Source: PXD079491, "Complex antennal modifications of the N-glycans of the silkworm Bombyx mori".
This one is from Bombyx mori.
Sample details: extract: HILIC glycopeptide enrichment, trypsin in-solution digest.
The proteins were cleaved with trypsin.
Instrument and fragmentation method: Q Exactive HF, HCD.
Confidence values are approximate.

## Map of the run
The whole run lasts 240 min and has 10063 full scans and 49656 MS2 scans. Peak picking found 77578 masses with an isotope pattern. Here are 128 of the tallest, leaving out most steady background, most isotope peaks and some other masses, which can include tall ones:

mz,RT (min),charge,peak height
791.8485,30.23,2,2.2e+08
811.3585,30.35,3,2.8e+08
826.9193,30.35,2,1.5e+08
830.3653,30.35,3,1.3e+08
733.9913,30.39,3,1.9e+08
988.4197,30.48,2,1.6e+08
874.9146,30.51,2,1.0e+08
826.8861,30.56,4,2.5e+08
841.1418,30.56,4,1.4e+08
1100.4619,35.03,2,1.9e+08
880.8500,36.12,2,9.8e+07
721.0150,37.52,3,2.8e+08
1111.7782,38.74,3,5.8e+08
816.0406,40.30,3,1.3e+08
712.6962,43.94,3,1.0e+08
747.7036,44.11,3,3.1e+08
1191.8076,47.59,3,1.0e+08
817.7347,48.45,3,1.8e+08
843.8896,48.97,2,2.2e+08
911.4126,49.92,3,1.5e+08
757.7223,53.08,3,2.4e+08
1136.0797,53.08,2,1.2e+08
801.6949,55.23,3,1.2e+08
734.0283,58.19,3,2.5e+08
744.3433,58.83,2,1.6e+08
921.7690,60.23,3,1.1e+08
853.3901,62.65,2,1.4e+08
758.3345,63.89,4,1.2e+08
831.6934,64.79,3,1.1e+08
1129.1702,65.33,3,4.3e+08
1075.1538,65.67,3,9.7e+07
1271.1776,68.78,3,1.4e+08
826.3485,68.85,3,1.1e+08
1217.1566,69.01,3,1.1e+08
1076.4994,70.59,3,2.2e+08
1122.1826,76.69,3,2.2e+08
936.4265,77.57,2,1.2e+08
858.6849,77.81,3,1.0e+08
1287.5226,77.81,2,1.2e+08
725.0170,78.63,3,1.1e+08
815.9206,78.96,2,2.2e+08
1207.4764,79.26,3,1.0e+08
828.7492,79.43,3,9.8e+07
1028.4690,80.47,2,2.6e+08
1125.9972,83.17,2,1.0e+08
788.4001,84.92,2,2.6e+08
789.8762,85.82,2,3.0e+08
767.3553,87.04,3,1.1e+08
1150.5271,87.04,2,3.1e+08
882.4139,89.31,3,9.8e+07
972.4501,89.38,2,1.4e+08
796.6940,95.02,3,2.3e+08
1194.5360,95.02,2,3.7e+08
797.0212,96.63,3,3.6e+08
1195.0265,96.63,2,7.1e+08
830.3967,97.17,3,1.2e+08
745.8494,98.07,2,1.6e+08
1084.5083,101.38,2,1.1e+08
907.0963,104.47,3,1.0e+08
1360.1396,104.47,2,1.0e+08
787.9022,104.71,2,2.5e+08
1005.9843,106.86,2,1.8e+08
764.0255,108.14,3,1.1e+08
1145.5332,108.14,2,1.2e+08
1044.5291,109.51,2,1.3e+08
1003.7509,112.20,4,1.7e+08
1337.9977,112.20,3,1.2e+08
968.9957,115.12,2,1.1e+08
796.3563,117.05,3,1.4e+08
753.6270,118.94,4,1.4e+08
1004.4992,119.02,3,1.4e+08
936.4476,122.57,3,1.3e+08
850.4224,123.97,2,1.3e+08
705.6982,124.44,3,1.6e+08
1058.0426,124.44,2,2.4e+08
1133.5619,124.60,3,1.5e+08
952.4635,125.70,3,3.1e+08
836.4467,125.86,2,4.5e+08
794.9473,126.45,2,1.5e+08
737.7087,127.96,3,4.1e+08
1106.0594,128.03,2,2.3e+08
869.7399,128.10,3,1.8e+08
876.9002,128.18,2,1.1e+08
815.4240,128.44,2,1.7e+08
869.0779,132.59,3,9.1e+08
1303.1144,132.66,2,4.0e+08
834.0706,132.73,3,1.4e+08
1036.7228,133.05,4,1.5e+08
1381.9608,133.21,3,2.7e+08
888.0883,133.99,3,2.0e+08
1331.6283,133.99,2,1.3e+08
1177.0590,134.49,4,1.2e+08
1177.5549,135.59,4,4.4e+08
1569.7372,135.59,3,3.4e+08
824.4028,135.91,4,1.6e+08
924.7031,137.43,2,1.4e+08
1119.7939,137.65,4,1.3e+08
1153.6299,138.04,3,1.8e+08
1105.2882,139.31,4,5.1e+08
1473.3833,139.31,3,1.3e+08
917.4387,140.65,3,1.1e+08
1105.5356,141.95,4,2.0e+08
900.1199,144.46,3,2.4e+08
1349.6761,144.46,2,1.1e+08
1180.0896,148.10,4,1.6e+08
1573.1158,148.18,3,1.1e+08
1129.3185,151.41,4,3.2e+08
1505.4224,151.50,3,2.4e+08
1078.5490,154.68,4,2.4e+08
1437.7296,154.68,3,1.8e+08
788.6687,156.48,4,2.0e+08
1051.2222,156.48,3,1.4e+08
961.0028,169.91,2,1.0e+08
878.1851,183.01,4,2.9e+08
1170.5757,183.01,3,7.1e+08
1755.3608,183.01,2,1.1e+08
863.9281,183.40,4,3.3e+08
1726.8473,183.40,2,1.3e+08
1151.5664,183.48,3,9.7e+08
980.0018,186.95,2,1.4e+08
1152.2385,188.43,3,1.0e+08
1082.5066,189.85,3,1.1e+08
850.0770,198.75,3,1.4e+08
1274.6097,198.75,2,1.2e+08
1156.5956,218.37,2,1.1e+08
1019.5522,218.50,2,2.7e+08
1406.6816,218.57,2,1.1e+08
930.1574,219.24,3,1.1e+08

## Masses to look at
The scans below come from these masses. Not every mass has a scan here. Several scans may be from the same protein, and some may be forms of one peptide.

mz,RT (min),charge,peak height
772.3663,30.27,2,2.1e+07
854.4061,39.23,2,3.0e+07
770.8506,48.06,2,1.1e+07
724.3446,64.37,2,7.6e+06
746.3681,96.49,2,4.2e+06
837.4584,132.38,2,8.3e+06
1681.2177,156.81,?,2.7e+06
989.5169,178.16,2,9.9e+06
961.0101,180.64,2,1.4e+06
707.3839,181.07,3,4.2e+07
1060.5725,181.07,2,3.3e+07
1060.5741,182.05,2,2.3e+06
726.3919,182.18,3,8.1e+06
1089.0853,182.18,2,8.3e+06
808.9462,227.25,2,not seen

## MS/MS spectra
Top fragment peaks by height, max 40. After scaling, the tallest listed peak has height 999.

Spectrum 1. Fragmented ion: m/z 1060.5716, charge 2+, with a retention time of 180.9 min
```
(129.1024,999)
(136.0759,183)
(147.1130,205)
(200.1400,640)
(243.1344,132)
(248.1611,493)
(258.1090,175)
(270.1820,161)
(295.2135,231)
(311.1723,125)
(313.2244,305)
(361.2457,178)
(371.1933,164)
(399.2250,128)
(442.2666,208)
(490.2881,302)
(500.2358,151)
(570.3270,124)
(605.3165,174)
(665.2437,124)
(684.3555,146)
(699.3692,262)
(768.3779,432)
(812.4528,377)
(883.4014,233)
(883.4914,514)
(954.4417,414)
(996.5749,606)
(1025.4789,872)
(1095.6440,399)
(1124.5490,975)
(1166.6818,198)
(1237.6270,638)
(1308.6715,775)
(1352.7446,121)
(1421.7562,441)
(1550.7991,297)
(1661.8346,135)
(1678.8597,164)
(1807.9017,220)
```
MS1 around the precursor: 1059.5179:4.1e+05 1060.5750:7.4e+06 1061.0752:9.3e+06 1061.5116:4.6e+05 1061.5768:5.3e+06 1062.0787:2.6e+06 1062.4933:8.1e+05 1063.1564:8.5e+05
Peptide candidates:
* AKIEQELAIVAADYDEITK (prob. 99%)
Source protein: Paramyosin (100174848, B3VTP0)
Annotation: 147.11 y1; 248.16 y2; 361.25 y3; 490.29 y4; 605.32 y5; 768.38 y6; 883.40 y7; 954.44 y8; 1025.48 y9; 1124.55 y10; 1237.63 y11; 1308.67 y12; 1421.76 y13; 1550.80 y14; 1678.86 y15; 1807.90 y16; 200.14 b2; 313.22 b3; 442.27 b4; 570.33 b5; 699.37 b6; 812.45 b7; 883.49 b8; 996.57 b9; 1095.64 b10; 1166.68 b11; 1352.74 b13; 129.10 y1-H2O; 1661.83 y15-NH3; 295.21 b3-H2O; 243.13 int. IE; 258.11 int. EQ; 371.19 int. IEQ; 500.24 int. IEQE; 136.08 immonium Y

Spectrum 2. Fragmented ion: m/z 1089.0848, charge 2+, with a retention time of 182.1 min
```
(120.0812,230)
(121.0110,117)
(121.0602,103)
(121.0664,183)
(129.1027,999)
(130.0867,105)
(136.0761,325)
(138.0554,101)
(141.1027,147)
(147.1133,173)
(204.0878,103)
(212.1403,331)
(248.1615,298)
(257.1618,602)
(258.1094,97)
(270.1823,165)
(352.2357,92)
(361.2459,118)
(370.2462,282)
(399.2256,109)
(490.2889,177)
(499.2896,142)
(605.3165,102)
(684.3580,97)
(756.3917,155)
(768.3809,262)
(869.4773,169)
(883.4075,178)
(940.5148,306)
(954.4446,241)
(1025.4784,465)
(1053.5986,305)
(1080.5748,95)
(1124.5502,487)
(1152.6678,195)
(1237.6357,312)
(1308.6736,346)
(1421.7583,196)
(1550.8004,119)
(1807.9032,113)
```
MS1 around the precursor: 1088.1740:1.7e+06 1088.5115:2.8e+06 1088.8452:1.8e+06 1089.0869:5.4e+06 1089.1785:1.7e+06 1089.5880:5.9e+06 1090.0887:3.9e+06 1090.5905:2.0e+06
Relative to scan 1, the neutral mass is about 57.03 Da heavier. The peaks in common include that scan's y8, y9, y10, y11, y12, y13, y14 and y16. Shifted by that mass: that scan's b2 to 257.16, b3 to 370.25, b4 to 499.29, b6 to 756.39, b7 to 869.48.
Peptide candidates:
* [+57.0215]-AKIEQELAIVAADYDEITK (prob. 75%)
Source protein: Paramyosin (100174848, B3VTP0), if the peptide is right
Annotation: 147.11 y1; 248.16 y2; 361.25 y3; 490.29 y4; 605.32 y5; 768.38 y6; 883.41 y7; 954.44 y8; 1025.48 y9; 1124.55 y10; 1237.64 y11; 1308.67 y12; 1421.76 y13; 1550.80 y14; 1807.90 y16; 257.16 b2; 370.25 b3; 499.29 b4; 756.39 b6; 869.48 b7; 940.51 b8; 1053.60 b9; 1152.67 b10; 129.10 y1-H2O; 130.09 y1-NH3; 352.24 b3-H2O; 258.11 int. EQ; 136.08 immonium Y

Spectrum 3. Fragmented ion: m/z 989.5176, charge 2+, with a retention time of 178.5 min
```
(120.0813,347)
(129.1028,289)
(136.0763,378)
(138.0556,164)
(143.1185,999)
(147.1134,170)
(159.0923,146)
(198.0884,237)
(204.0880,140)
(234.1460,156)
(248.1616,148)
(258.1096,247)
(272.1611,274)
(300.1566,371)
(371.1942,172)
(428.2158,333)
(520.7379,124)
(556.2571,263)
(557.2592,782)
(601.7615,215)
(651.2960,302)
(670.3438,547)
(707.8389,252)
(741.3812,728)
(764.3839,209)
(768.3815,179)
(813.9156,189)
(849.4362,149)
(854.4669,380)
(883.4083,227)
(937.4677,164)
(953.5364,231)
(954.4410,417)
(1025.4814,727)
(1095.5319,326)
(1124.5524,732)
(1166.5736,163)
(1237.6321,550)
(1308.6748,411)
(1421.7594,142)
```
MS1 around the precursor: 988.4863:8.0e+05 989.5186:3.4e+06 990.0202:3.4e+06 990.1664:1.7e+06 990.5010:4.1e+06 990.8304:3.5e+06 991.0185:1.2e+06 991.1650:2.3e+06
Compared with scan 1, this peptide measures about 142.11 Da lighter. Shared peaks include that scan's y6, y7, y8, y9, y10, y11, y12 and y13. Moved by the same mass: that scan's b4 to 300.16 (b2 here), b5 to 428.22 (b3 here), b6 to 557.26 (b4 here), b7 to 670.34 (b5 here), b8 to 741.38 (b6 here).
Peptide candidates:
* [+57.0215]-IEQELAIVAADYDEITK (prob. 70%)
Source protein: Paramyosin (100174848, B3VTP0), if the peptide is right
Annotation: 147.11 y1; 248.16 y2; 768.38 y6; 883.41 y7; 954.44 y8; 1025.48 y9; 1124.55 y10; 1237.63 y11; 1308.67 y12; 1421.76 y13; 300.16 b2; 428.22 b3; 557.26 b4; 670.34 b5; 741.38 b6; 854.47 b7; 953.54 b8; 129.10 y1-H2O; 143.12 a1; 272.16 a2; 258.11 int. EQ; 371.19 int. QEL; 136.08 immonium Y

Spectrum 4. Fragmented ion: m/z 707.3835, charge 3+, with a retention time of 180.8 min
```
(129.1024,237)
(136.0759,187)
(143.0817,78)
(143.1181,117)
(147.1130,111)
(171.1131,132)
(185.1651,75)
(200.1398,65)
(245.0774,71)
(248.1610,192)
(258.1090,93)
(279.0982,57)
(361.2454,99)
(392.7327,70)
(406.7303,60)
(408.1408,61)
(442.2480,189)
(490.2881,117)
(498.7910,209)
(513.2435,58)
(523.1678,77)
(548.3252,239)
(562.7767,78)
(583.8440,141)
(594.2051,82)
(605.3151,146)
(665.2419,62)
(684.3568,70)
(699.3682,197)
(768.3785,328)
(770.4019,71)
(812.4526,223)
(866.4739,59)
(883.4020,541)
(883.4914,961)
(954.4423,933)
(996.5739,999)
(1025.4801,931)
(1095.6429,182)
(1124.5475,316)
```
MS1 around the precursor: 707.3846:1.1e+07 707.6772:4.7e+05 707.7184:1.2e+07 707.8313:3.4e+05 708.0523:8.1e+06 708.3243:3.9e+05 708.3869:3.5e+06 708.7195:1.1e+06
The same neutral mass as scan 1, in a different charge state and at about the same time. Shared peaks include scan 1's y3, y4, y5, y6, y7, y8, y9 and y10.
Peptide candidates:
* AKIEQELAIVAADYDEITK (prob. 99%)
Source protein: Paramyosin (100174848, B3VTP0)
Annotation: 147.11 y1; 248.16 y2; 361.25 y3; 490.29 y4; 605.32 y5; 768.38 y6; 883.40 y7; 954.44 y8; 1025.48 y9; 513.24 y9²⁺; 1124.55 y10; 562.78 y10²⁺; 200.14 b2; 699.37 b6; 812.45 b7; 406.73 b7²⁺; 883.49 b8; 442.25 b8²⁺; 996.57 b9; 498.79 b9²⁺; 1095.64 b10; 548.33 b10²⁺; 583.84 b11²⁺; 129.10 y1-H2O; 143.08 int. AA; 143.12 int. VA-CO; 171.11 int. VA; 245.08 int. DE; 258.11 int. EQ; 279.10 int. DY; 408.14 int. YDE; 523.17 int. DYDE; 136.08 immonium Y

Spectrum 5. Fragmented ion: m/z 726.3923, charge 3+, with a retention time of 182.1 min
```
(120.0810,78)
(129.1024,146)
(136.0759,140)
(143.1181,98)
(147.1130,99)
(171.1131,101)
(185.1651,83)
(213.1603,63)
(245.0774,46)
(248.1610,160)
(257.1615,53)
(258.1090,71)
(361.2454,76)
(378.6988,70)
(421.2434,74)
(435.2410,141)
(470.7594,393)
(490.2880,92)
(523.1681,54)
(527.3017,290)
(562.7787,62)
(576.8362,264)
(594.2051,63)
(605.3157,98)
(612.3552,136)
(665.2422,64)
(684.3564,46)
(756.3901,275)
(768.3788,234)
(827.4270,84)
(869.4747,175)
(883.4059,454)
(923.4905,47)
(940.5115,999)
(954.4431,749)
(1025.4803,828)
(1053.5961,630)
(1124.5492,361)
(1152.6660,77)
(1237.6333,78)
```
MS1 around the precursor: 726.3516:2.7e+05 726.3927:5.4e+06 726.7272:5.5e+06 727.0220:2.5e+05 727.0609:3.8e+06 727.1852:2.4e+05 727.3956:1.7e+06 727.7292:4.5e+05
Peptide candidates:
* [+57.0215]-AKIEQELAIVAADYDEITK (prob. 30%)
* AK[+57.0215]IEQELAIVAADYDEITK (prob. 20%)
The fragments leave the site open.
Source protein: Paramyosin (100174848, B3VTP0), if the peptide is right
Annotation, taking the likeliest candidate: 147.11 y1; 248.16 y2; 361.25 y3; 490.29 y4; 605.32 y5; 768.38 y6; 883.41 y7; 954.44 y8; 1025.48 y9; 1124.55 y10; 562.78 y10²⁺; 1237.63 y11; 257.16 b2; 756.39 b6; 378.70 b6²⁺; 869.47 b7; 435.24 b7²⁺; 940.51 b8; 470.76 b8²⁺; 1053.60 b9; 527.30 b9²⁺; 1152.67 b10; 576.84 b10²⁺; 612.36 b11²⁺; 129.10 y1-H2O; 120.08 b2-H2O²⁺; 923.49 b8-NH3; 143.12 int. VA-CO; 171.11 int. VA; 185.17 int. IV-CO; 213.16 int. IV; 245.08 int. DE; 258.11 int. EQ; 523.17 int. DYDE; 136.08 immonium Y

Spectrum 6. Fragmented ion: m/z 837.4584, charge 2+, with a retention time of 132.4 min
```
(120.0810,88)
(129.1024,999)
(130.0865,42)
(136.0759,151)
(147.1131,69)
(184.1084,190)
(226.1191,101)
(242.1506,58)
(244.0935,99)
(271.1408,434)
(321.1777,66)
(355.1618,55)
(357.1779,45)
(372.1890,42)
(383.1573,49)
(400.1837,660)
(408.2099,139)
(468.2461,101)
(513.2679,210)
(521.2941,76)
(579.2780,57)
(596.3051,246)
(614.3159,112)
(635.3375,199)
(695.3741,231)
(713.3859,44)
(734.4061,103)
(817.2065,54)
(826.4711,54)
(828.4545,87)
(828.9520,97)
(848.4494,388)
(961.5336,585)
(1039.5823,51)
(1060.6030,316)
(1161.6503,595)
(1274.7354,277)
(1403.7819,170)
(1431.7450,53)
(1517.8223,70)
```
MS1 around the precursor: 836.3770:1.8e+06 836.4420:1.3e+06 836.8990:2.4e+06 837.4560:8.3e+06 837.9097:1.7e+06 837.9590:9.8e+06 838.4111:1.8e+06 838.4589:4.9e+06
Peptide candidates:
* [+57.0215]-VNELTVINVNLSSSK (prob. 85%)
Source protein: Paramyosin (100174848, B3VTP0)
Annotation: 147.11 y1; 321.18 y3; 408.21 y4; 521.29 y5; 635.34 y6; 734.41 y7; 848.45 y8; 961.53 y9; 1060.60 y10; 1161.65 y11; 1274.74 y12; 1403.78 y13; 1517.82 y14; 271.14 b2; 400.18 b3; 513.27 b4; 614.32 b5; 713.39 b6; 826.47 b7; 1039.58 b9; 130.09 y1-NH3; 383.16 b3-NH3; 596.31 b5-H2O; 695.37 b6-H2O; 129.10 a1; 372.19 a3; 828.45 p-H2O²⁺; 828.95 p-NH3²⁺; 244.09 int. NE; 357.18 int. NEL

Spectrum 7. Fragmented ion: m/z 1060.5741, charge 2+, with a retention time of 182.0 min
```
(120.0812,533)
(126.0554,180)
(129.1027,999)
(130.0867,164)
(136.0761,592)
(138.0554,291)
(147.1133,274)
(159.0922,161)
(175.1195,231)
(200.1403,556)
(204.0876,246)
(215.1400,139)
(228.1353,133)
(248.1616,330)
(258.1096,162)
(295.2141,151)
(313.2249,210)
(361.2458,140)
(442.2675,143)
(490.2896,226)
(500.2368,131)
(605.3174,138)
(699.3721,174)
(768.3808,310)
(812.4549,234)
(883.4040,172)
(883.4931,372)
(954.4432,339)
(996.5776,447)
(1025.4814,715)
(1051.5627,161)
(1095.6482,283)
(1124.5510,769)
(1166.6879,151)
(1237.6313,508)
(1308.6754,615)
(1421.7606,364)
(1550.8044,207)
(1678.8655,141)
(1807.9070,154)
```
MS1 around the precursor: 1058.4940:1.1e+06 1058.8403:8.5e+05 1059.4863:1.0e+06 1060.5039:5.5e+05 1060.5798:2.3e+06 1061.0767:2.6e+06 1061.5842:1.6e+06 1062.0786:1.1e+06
The same neutral mass as scan 4, in a different charge state. Recurring here: that scan's y3, y4, y5, y6, y7, y8, y9 and y10.
Peptide candidates:
* AKIEQELAIVAADYDEITK (prob. 99%)
Source protein: Paramyosin (100174848, B3VTP0)
Annotation: 147.11 y1; 248.16 y2; 361.25 y3; 490.29 y4; 605.32 y5; 768.38 y6; 883.40 y7; 954.44 y8; 1025.48 y9; 1124.55 y10; 1237.63 y11; 1308.68 y12; 1421.76 y13; 1550.80 y14; 1678.87 y15; 1807.91 y16; 200.14 b2; 313.22 b3; 442.27 b4; 699.37 b6; 812.45 b7; 883.49 b8; 996.58 b9; 1095.65 b10; 1166.69 b11; 129.10 y1-H2O; 130.09 y1-NH3; 295.21 b3-H2O; 1051.56 p-H2O²⁺; 215.14 int. IT; 258.11 int. EQ; 500.24 int. IEQE; 136.08 immonium Y

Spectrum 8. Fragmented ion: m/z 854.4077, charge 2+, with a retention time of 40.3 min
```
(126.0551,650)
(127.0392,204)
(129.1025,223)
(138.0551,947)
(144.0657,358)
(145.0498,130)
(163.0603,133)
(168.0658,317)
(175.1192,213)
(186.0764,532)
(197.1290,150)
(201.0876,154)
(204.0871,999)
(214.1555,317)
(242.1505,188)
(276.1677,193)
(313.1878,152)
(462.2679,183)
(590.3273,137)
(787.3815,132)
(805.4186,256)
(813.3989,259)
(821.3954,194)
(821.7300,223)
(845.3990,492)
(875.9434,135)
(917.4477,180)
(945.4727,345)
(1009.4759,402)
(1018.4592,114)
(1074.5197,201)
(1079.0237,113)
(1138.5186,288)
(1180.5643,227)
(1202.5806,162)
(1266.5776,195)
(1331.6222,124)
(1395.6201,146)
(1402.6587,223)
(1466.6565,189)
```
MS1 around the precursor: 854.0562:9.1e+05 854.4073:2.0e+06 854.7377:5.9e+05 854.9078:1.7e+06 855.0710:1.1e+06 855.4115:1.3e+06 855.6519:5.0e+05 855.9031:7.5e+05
Peptide candidates:
* QLAEQEGM[+15.9949]SQQSVTR (prob. 99%)
Source protein: Paramyosin (100174848, B3VTP0)
Annotation: 175.12 y1; 276.17 y2; 462.27 y4; 590.33 y5; 805.42 y7; 1009.48 y9; 1138.52 y10; 1266.58 y11; 1395.62 y12; 1466.66 y13; 242.15 b2; 313.19 b3; 945.47 y9-CH4SO; 1074.52 y10-CH4SO; 1202.58 y11-CH4SO; 1331.62 y12-CH4SO; 1402.66 y13-CH4SO; 214.16 a2; 845.40 p-H2O²⁺

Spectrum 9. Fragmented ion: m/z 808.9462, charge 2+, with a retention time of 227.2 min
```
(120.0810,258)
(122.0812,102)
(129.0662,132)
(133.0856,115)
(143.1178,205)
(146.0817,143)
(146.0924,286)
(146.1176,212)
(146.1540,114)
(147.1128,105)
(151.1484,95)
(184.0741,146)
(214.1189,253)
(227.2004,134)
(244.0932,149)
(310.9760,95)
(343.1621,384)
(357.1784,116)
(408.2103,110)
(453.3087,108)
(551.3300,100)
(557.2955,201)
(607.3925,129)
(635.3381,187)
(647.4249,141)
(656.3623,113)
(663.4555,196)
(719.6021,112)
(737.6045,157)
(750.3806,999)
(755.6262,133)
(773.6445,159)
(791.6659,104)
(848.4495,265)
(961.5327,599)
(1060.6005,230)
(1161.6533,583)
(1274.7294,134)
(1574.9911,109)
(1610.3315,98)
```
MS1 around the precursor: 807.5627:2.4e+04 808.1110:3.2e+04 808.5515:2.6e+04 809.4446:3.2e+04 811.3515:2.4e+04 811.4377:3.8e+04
Against scan 6, the neutral mass is about 57.02 Da lighter. Shared peaks include that scan's y1, y4, y6, y8, y9, y10, y11 and y12. Shifted by that mass: that scan's b2 to 214.12, b3 to 343.16, b5 to 557.30, b6 to 656.36.
Peptide candidates:
* VNELTVINVNLSSSK (prob. 99%)
Source protein: Paramyosin (100174848, B3VTP0)
Annotation: 147.11 y1; 408.21 y4; 635.34 y6; 848.45 y8; 961.53 y9; 1060.60 y10; 1161.65 y11; 1274.73 y12; 214.12 b2; 343.16 b3; 557.30 b5; 656.36 b6; 357.18 int. NEL

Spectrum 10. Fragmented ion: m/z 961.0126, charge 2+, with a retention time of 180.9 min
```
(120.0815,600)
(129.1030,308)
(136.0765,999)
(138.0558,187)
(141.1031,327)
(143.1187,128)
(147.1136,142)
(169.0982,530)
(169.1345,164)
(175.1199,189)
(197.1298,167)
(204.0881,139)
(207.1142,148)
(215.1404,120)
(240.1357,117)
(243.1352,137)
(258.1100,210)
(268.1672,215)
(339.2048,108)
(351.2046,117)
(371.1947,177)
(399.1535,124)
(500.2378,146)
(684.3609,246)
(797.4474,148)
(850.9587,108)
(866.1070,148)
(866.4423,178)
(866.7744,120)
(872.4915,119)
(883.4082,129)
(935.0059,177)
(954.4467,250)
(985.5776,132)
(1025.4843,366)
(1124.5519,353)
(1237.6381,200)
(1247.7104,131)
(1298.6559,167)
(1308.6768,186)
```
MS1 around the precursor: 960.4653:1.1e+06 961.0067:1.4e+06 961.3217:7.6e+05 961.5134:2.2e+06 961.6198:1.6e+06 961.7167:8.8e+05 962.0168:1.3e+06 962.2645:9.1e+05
Against scan 1, this peptide measures about 199.12 Da lighter. The peaks in common include that scan's y1, y7, y8, y9, y10, y11 and y12. Shifted by that mass: that scan's b8 to 684.36 (b6 here), b9 to 797.45 (b7 here).
Peptide candidates:
* IEQELAIVAADYDEITK (prob. 99%)
Source protein: Paramyosin (100174848, B3VTP0)
Annotation: 147.11 y1; 883.41 y7; 954.45 y8; 1025.48 y9; 1124.55 y10; 1237.64 y11; 1308.68 y12; 243.14 b2; 371.19 b3; 500.24 b4; 684.36 b6; 797.45 b7; 129.10 y1-H2O; 215.14 a2; 258.11 int. EQ; 136.08 immonium Y

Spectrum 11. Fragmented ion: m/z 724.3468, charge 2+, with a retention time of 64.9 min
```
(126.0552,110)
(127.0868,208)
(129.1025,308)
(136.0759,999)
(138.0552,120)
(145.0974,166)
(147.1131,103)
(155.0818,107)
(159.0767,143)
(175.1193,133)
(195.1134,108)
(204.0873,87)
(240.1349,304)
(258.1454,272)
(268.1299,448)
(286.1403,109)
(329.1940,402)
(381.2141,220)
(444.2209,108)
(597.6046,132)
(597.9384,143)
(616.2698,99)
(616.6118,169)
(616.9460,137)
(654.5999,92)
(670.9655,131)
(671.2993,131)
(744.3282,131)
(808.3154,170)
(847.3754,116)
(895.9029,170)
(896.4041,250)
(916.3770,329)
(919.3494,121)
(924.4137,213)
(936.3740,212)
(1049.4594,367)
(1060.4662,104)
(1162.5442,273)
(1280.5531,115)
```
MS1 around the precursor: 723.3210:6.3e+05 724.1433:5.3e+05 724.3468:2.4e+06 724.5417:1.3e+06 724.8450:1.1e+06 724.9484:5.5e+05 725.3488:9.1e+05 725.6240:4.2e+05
Peptide candidates:
* E[+57.0215]VIIQC[+57.0215]EEDQK (prob. 25%)
* [+57.0215]-EVIIQC[+57.0215]EEDQK (prob. 20%)
The fragments leave the site open.
Source protein: Paramyosin (100174848, B3VTP0), if the peptide is right
Annotation, taking the likeliest candidate: 147.11 y1; 808.32 y6; 936.37 y7; 1049.46 y8; 1162.54 y9; 286.14 b2; 129.10 y1-H2O; 919.35 y7-NH3; 268.13 b2-H2O; 381.21 b3-H2O; 159.08 a1; 258.15 a2

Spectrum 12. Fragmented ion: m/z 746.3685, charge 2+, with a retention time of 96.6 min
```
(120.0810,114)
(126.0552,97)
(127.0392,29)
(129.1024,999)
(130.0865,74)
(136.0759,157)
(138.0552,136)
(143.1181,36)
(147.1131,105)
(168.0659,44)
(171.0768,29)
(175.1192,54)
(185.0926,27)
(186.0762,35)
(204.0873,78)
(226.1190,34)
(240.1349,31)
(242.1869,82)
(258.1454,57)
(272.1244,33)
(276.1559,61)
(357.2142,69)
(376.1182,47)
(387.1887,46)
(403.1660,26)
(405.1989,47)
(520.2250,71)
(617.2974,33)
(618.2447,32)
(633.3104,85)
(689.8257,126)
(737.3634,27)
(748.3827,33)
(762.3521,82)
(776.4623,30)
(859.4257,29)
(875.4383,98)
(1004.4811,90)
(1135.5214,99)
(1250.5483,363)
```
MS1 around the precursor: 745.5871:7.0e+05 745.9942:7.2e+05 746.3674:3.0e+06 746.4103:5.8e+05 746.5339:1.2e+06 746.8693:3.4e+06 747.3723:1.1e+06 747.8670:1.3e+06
Peptide candidates:
* IKDMELELDEEK (prob. 99%)
Source protein: Paramyosin (100174848, B3VTP0)
Annotation: 147.11 y1; 276.16 y2; 405.20 y3; 520.23 y4; 633.31 y5; 762.35 y6; 875.44 y7; 1004.48 y8; 1135.52 y9; 1250.55 y10; 689.83 y11²⁺; 242.19 b2; 357.21 b3; 617.30 b5; 859.43 b7; 129.10 y1-H2O; 130.09 y1-NH3; 258.15 y2-H2O; 387.19 y3-H2O; 737.36 p-H2O²⁺; 376.12 int. DME

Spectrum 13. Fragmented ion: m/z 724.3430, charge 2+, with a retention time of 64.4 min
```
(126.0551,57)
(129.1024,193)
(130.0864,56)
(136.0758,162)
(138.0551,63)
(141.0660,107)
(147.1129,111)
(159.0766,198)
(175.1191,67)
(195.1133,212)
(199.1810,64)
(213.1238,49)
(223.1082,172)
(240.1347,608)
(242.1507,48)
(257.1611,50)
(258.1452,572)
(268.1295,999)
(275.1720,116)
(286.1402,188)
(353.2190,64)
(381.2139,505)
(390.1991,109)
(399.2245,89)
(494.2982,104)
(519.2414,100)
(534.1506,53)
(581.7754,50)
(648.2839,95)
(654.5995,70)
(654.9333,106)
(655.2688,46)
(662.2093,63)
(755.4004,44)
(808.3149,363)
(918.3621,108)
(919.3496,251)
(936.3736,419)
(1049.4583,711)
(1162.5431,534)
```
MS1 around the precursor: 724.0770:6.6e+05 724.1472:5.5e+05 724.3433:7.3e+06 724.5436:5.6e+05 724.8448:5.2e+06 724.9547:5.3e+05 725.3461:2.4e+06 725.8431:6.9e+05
Peptide candidates:
* E[+57.0215]VIIQC[+57.0215]EEDQK (prob. 30%)
* [+57.0215]-EVIIQC[+57.0215]EEDQK (prob. 10%)
The fragments leave the site open.
Source protein: Paramyosin (100174848, B3VTP0), if the peptide is right
Annotation, taking the likeliest candidate: 147.11 y1; 275.17 y2; 390.20 y3; 519.24 y4; 648.28 y5; 808.31 y6; 936.37 y7; 1049.46 y8; 1162.54 y9; 581.78 y9²⁺; 286.14 b2; 399.22 b3; 129.10 y1-H2O; 130.09 y1-NH3; 257.16 y2-H2O; 918.36 y7-H2O; 919.35 y7-NH3; 268.13 b2-H2O; 381.21 b3-H2O; 494.30 b4-H2O; 159.08 a1; 258.15 a2; 242.15 int. IQ; 534.15 int. C[+57.0215]EED

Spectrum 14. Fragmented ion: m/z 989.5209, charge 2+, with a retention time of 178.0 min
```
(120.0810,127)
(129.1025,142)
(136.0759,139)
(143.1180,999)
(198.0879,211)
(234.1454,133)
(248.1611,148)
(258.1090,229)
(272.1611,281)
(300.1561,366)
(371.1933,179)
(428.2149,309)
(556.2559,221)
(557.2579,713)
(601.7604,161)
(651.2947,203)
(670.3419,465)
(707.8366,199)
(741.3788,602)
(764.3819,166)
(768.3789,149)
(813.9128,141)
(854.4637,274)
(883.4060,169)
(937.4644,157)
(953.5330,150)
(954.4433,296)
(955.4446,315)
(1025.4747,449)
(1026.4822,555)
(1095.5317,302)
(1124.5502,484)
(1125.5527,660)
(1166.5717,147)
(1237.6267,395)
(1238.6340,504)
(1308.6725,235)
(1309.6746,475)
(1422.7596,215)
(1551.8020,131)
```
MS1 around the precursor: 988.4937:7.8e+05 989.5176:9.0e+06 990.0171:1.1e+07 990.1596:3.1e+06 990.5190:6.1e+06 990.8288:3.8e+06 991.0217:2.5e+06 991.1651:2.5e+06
Compared with scan 10, this peptide measures about 57.02 Da heavier. Shared peaks include that scan's y7, y8, y9, y10, y11 and y12. Shifted by that mass: scan 10's b2 to 300.16, b3 to 428.21, b4 to 557.26, b6 to 741.38, b7 to 854.46.
Peptide candidates:
* [+57.0215]-IEQELAIVAADYDEITK (prob. 70%)
Source protein: Paramyosin (100174848, B3VTP0), if the peptide is right
Annotation: 248.16 y2; 768.38 y6; 883.41 y7; 954.44 y8; 1025.47 y9; 1124.55 y10; 1237.63 y11; 1308.67 y12; 300.16 b2; 428.21 b3; 557.26 b4; 670.34 b5; 741.38 b6; 854.46 b7; 953.53 b8; 129.10 y1-H2O; 143.12 a1; 272.16 a2; 258.11 int. EQ; 371.19 int. QEL; 136.08 immonium Y; 955.44 y8 iso1; 1026.48 y9 iso1; 1125.55 y10 iso1; 1238.63 y11 iso1

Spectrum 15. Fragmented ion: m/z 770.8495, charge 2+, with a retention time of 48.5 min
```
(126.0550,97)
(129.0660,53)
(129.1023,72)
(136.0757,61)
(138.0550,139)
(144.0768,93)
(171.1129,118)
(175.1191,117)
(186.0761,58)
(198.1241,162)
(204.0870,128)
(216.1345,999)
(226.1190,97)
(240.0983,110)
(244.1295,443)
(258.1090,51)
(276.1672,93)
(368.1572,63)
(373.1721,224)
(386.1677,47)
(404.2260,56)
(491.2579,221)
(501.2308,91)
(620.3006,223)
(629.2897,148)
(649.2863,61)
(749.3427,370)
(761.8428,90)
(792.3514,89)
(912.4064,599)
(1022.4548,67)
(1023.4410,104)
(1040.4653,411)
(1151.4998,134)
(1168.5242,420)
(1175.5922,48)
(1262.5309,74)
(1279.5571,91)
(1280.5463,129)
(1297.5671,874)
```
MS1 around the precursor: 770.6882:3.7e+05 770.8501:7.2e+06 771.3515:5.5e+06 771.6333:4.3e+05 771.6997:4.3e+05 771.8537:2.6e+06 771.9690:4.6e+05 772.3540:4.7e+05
Peptide candidates:
* [+57.0215]-SVEQQYEESQTR (prob. 65%)
Source protein: Paramyosin (100174848, B3VTP0), if the peptide is right
Annotation: 175.12 y1; 276.17 y2; 404.23 y3; 491.26 y4; 620.30 y5; 749.34 y6; 912.41 y7; 1040.47 y8; 1168.52 y9; 1297.57 y10; 649.29 y10²⁺; 244.13 b2; 373.17 b3; 501.23 b4; 629.29 b5; 792.35 b6; 1022.45 y8-H2O; 1023.44 y8-NH3; 1151.50 y9-NH3; 1279.56 y10-H2O; 1280.55 y10-NH3; 226.12 b2-H2O; 216.13 a2; 761.84 p-H2O²⁺; 240.10 int. EQ-H2O; 258.11 int. EQ; 368.16 int. EQQ-H2O; 386.17 int. EQQ; 136.08 immonium Y

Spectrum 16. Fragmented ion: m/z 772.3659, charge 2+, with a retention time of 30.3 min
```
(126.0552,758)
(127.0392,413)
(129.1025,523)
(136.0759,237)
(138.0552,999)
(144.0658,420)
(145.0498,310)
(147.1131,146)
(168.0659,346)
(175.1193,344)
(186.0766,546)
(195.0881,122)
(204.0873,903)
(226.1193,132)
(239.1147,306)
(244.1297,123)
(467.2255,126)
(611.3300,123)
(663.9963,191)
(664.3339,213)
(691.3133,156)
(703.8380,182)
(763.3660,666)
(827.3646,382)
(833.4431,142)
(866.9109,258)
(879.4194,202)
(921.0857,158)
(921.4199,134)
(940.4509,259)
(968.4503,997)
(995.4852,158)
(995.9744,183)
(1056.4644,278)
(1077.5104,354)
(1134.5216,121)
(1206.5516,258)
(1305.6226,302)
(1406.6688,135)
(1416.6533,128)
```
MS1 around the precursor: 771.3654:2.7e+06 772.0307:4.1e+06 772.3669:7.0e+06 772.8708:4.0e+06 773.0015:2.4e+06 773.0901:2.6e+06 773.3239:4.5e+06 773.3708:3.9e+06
Peptide candidates:
* HTVEHLHEEQER (prob. 99%)
Source protein: Paramyosin (100174848, B3VTP0)
Annotation: 175.12 y1; 827.36 y6; 940.45 y7; 1077.51 y8; 1206.55 y9; 1305.62 y10; 1406.67 y11; 703.84 y11²⁺; 239.11 b2; 467.23 b4; 763.37 p-H2O²⁺

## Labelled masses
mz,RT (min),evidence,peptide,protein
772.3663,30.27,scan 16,HTVEHLHEEQER,Paramyosin (B3VTP0)
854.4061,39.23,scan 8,QLAEQEGM[+15.9949]SQQSVTR,Paramyosin (B3VTP0)
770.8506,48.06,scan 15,[+57.0215]-SVEQQYEESQTR (uncertain),"Paramyosin (B3VTP0), if the peptide is right"
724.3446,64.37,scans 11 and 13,E[+57.0215]VIIQC[+57.0215]EEDQK (only a guess),"Paramyosin (B3VTP0), if the peptide is right"
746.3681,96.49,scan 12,IKDMELELDEEK,Paramyosin (B3VTP0)
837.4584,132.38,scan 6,[+57.0215]-VNELTVINVNLSSSK,Paramyosin (B3VTP0)
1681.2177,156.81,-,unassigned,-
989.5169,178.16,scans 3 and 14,[+57.0215]-IEQELAIVAADYDEITK (uncertain),"Paramyosin (B3VTP0), if the peptide is right"
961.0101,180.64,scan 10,IEQELAIVAADYDEITK,Paramyosin (B3VTP0)
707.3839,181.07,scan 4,AKIEQELAIVAADYDEITK,Paramyosin (B3VTP0)
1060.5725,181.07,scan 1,AKIEQELAIVAADYDEITK,Paramyosin (B3VTP0)
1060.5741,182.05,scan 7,AKIEQELAIVAADYDEITK,Paramyosin (B3VTP0)
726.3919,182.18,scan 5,[+57.0215]-AKIEQELAIVAADYDEITK (only a guess),"Paramyosin (B3VTP0), if the peptide is right"
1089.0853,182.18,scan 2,[+57.0215]-AKIEQELAIVAADYDEITK (uncertain),"Paramyosin (B3VTP0), if the peptide is right"
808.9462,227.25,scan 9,VNELTVINVNLSSSK,Paramyosin (B3VTP0)

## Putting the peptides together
- Scans 1, 4, 6, 7, 8, 9, 10, 12 and 16: 6 peptides of Paramyosin (100174848, B3VTP0). These scans cover residues 639-672, 690-701, 745-756 and 807-821 of its 878 residues. Scans 2, 3, 5, 11, 13, 14 and 15 may belong here too.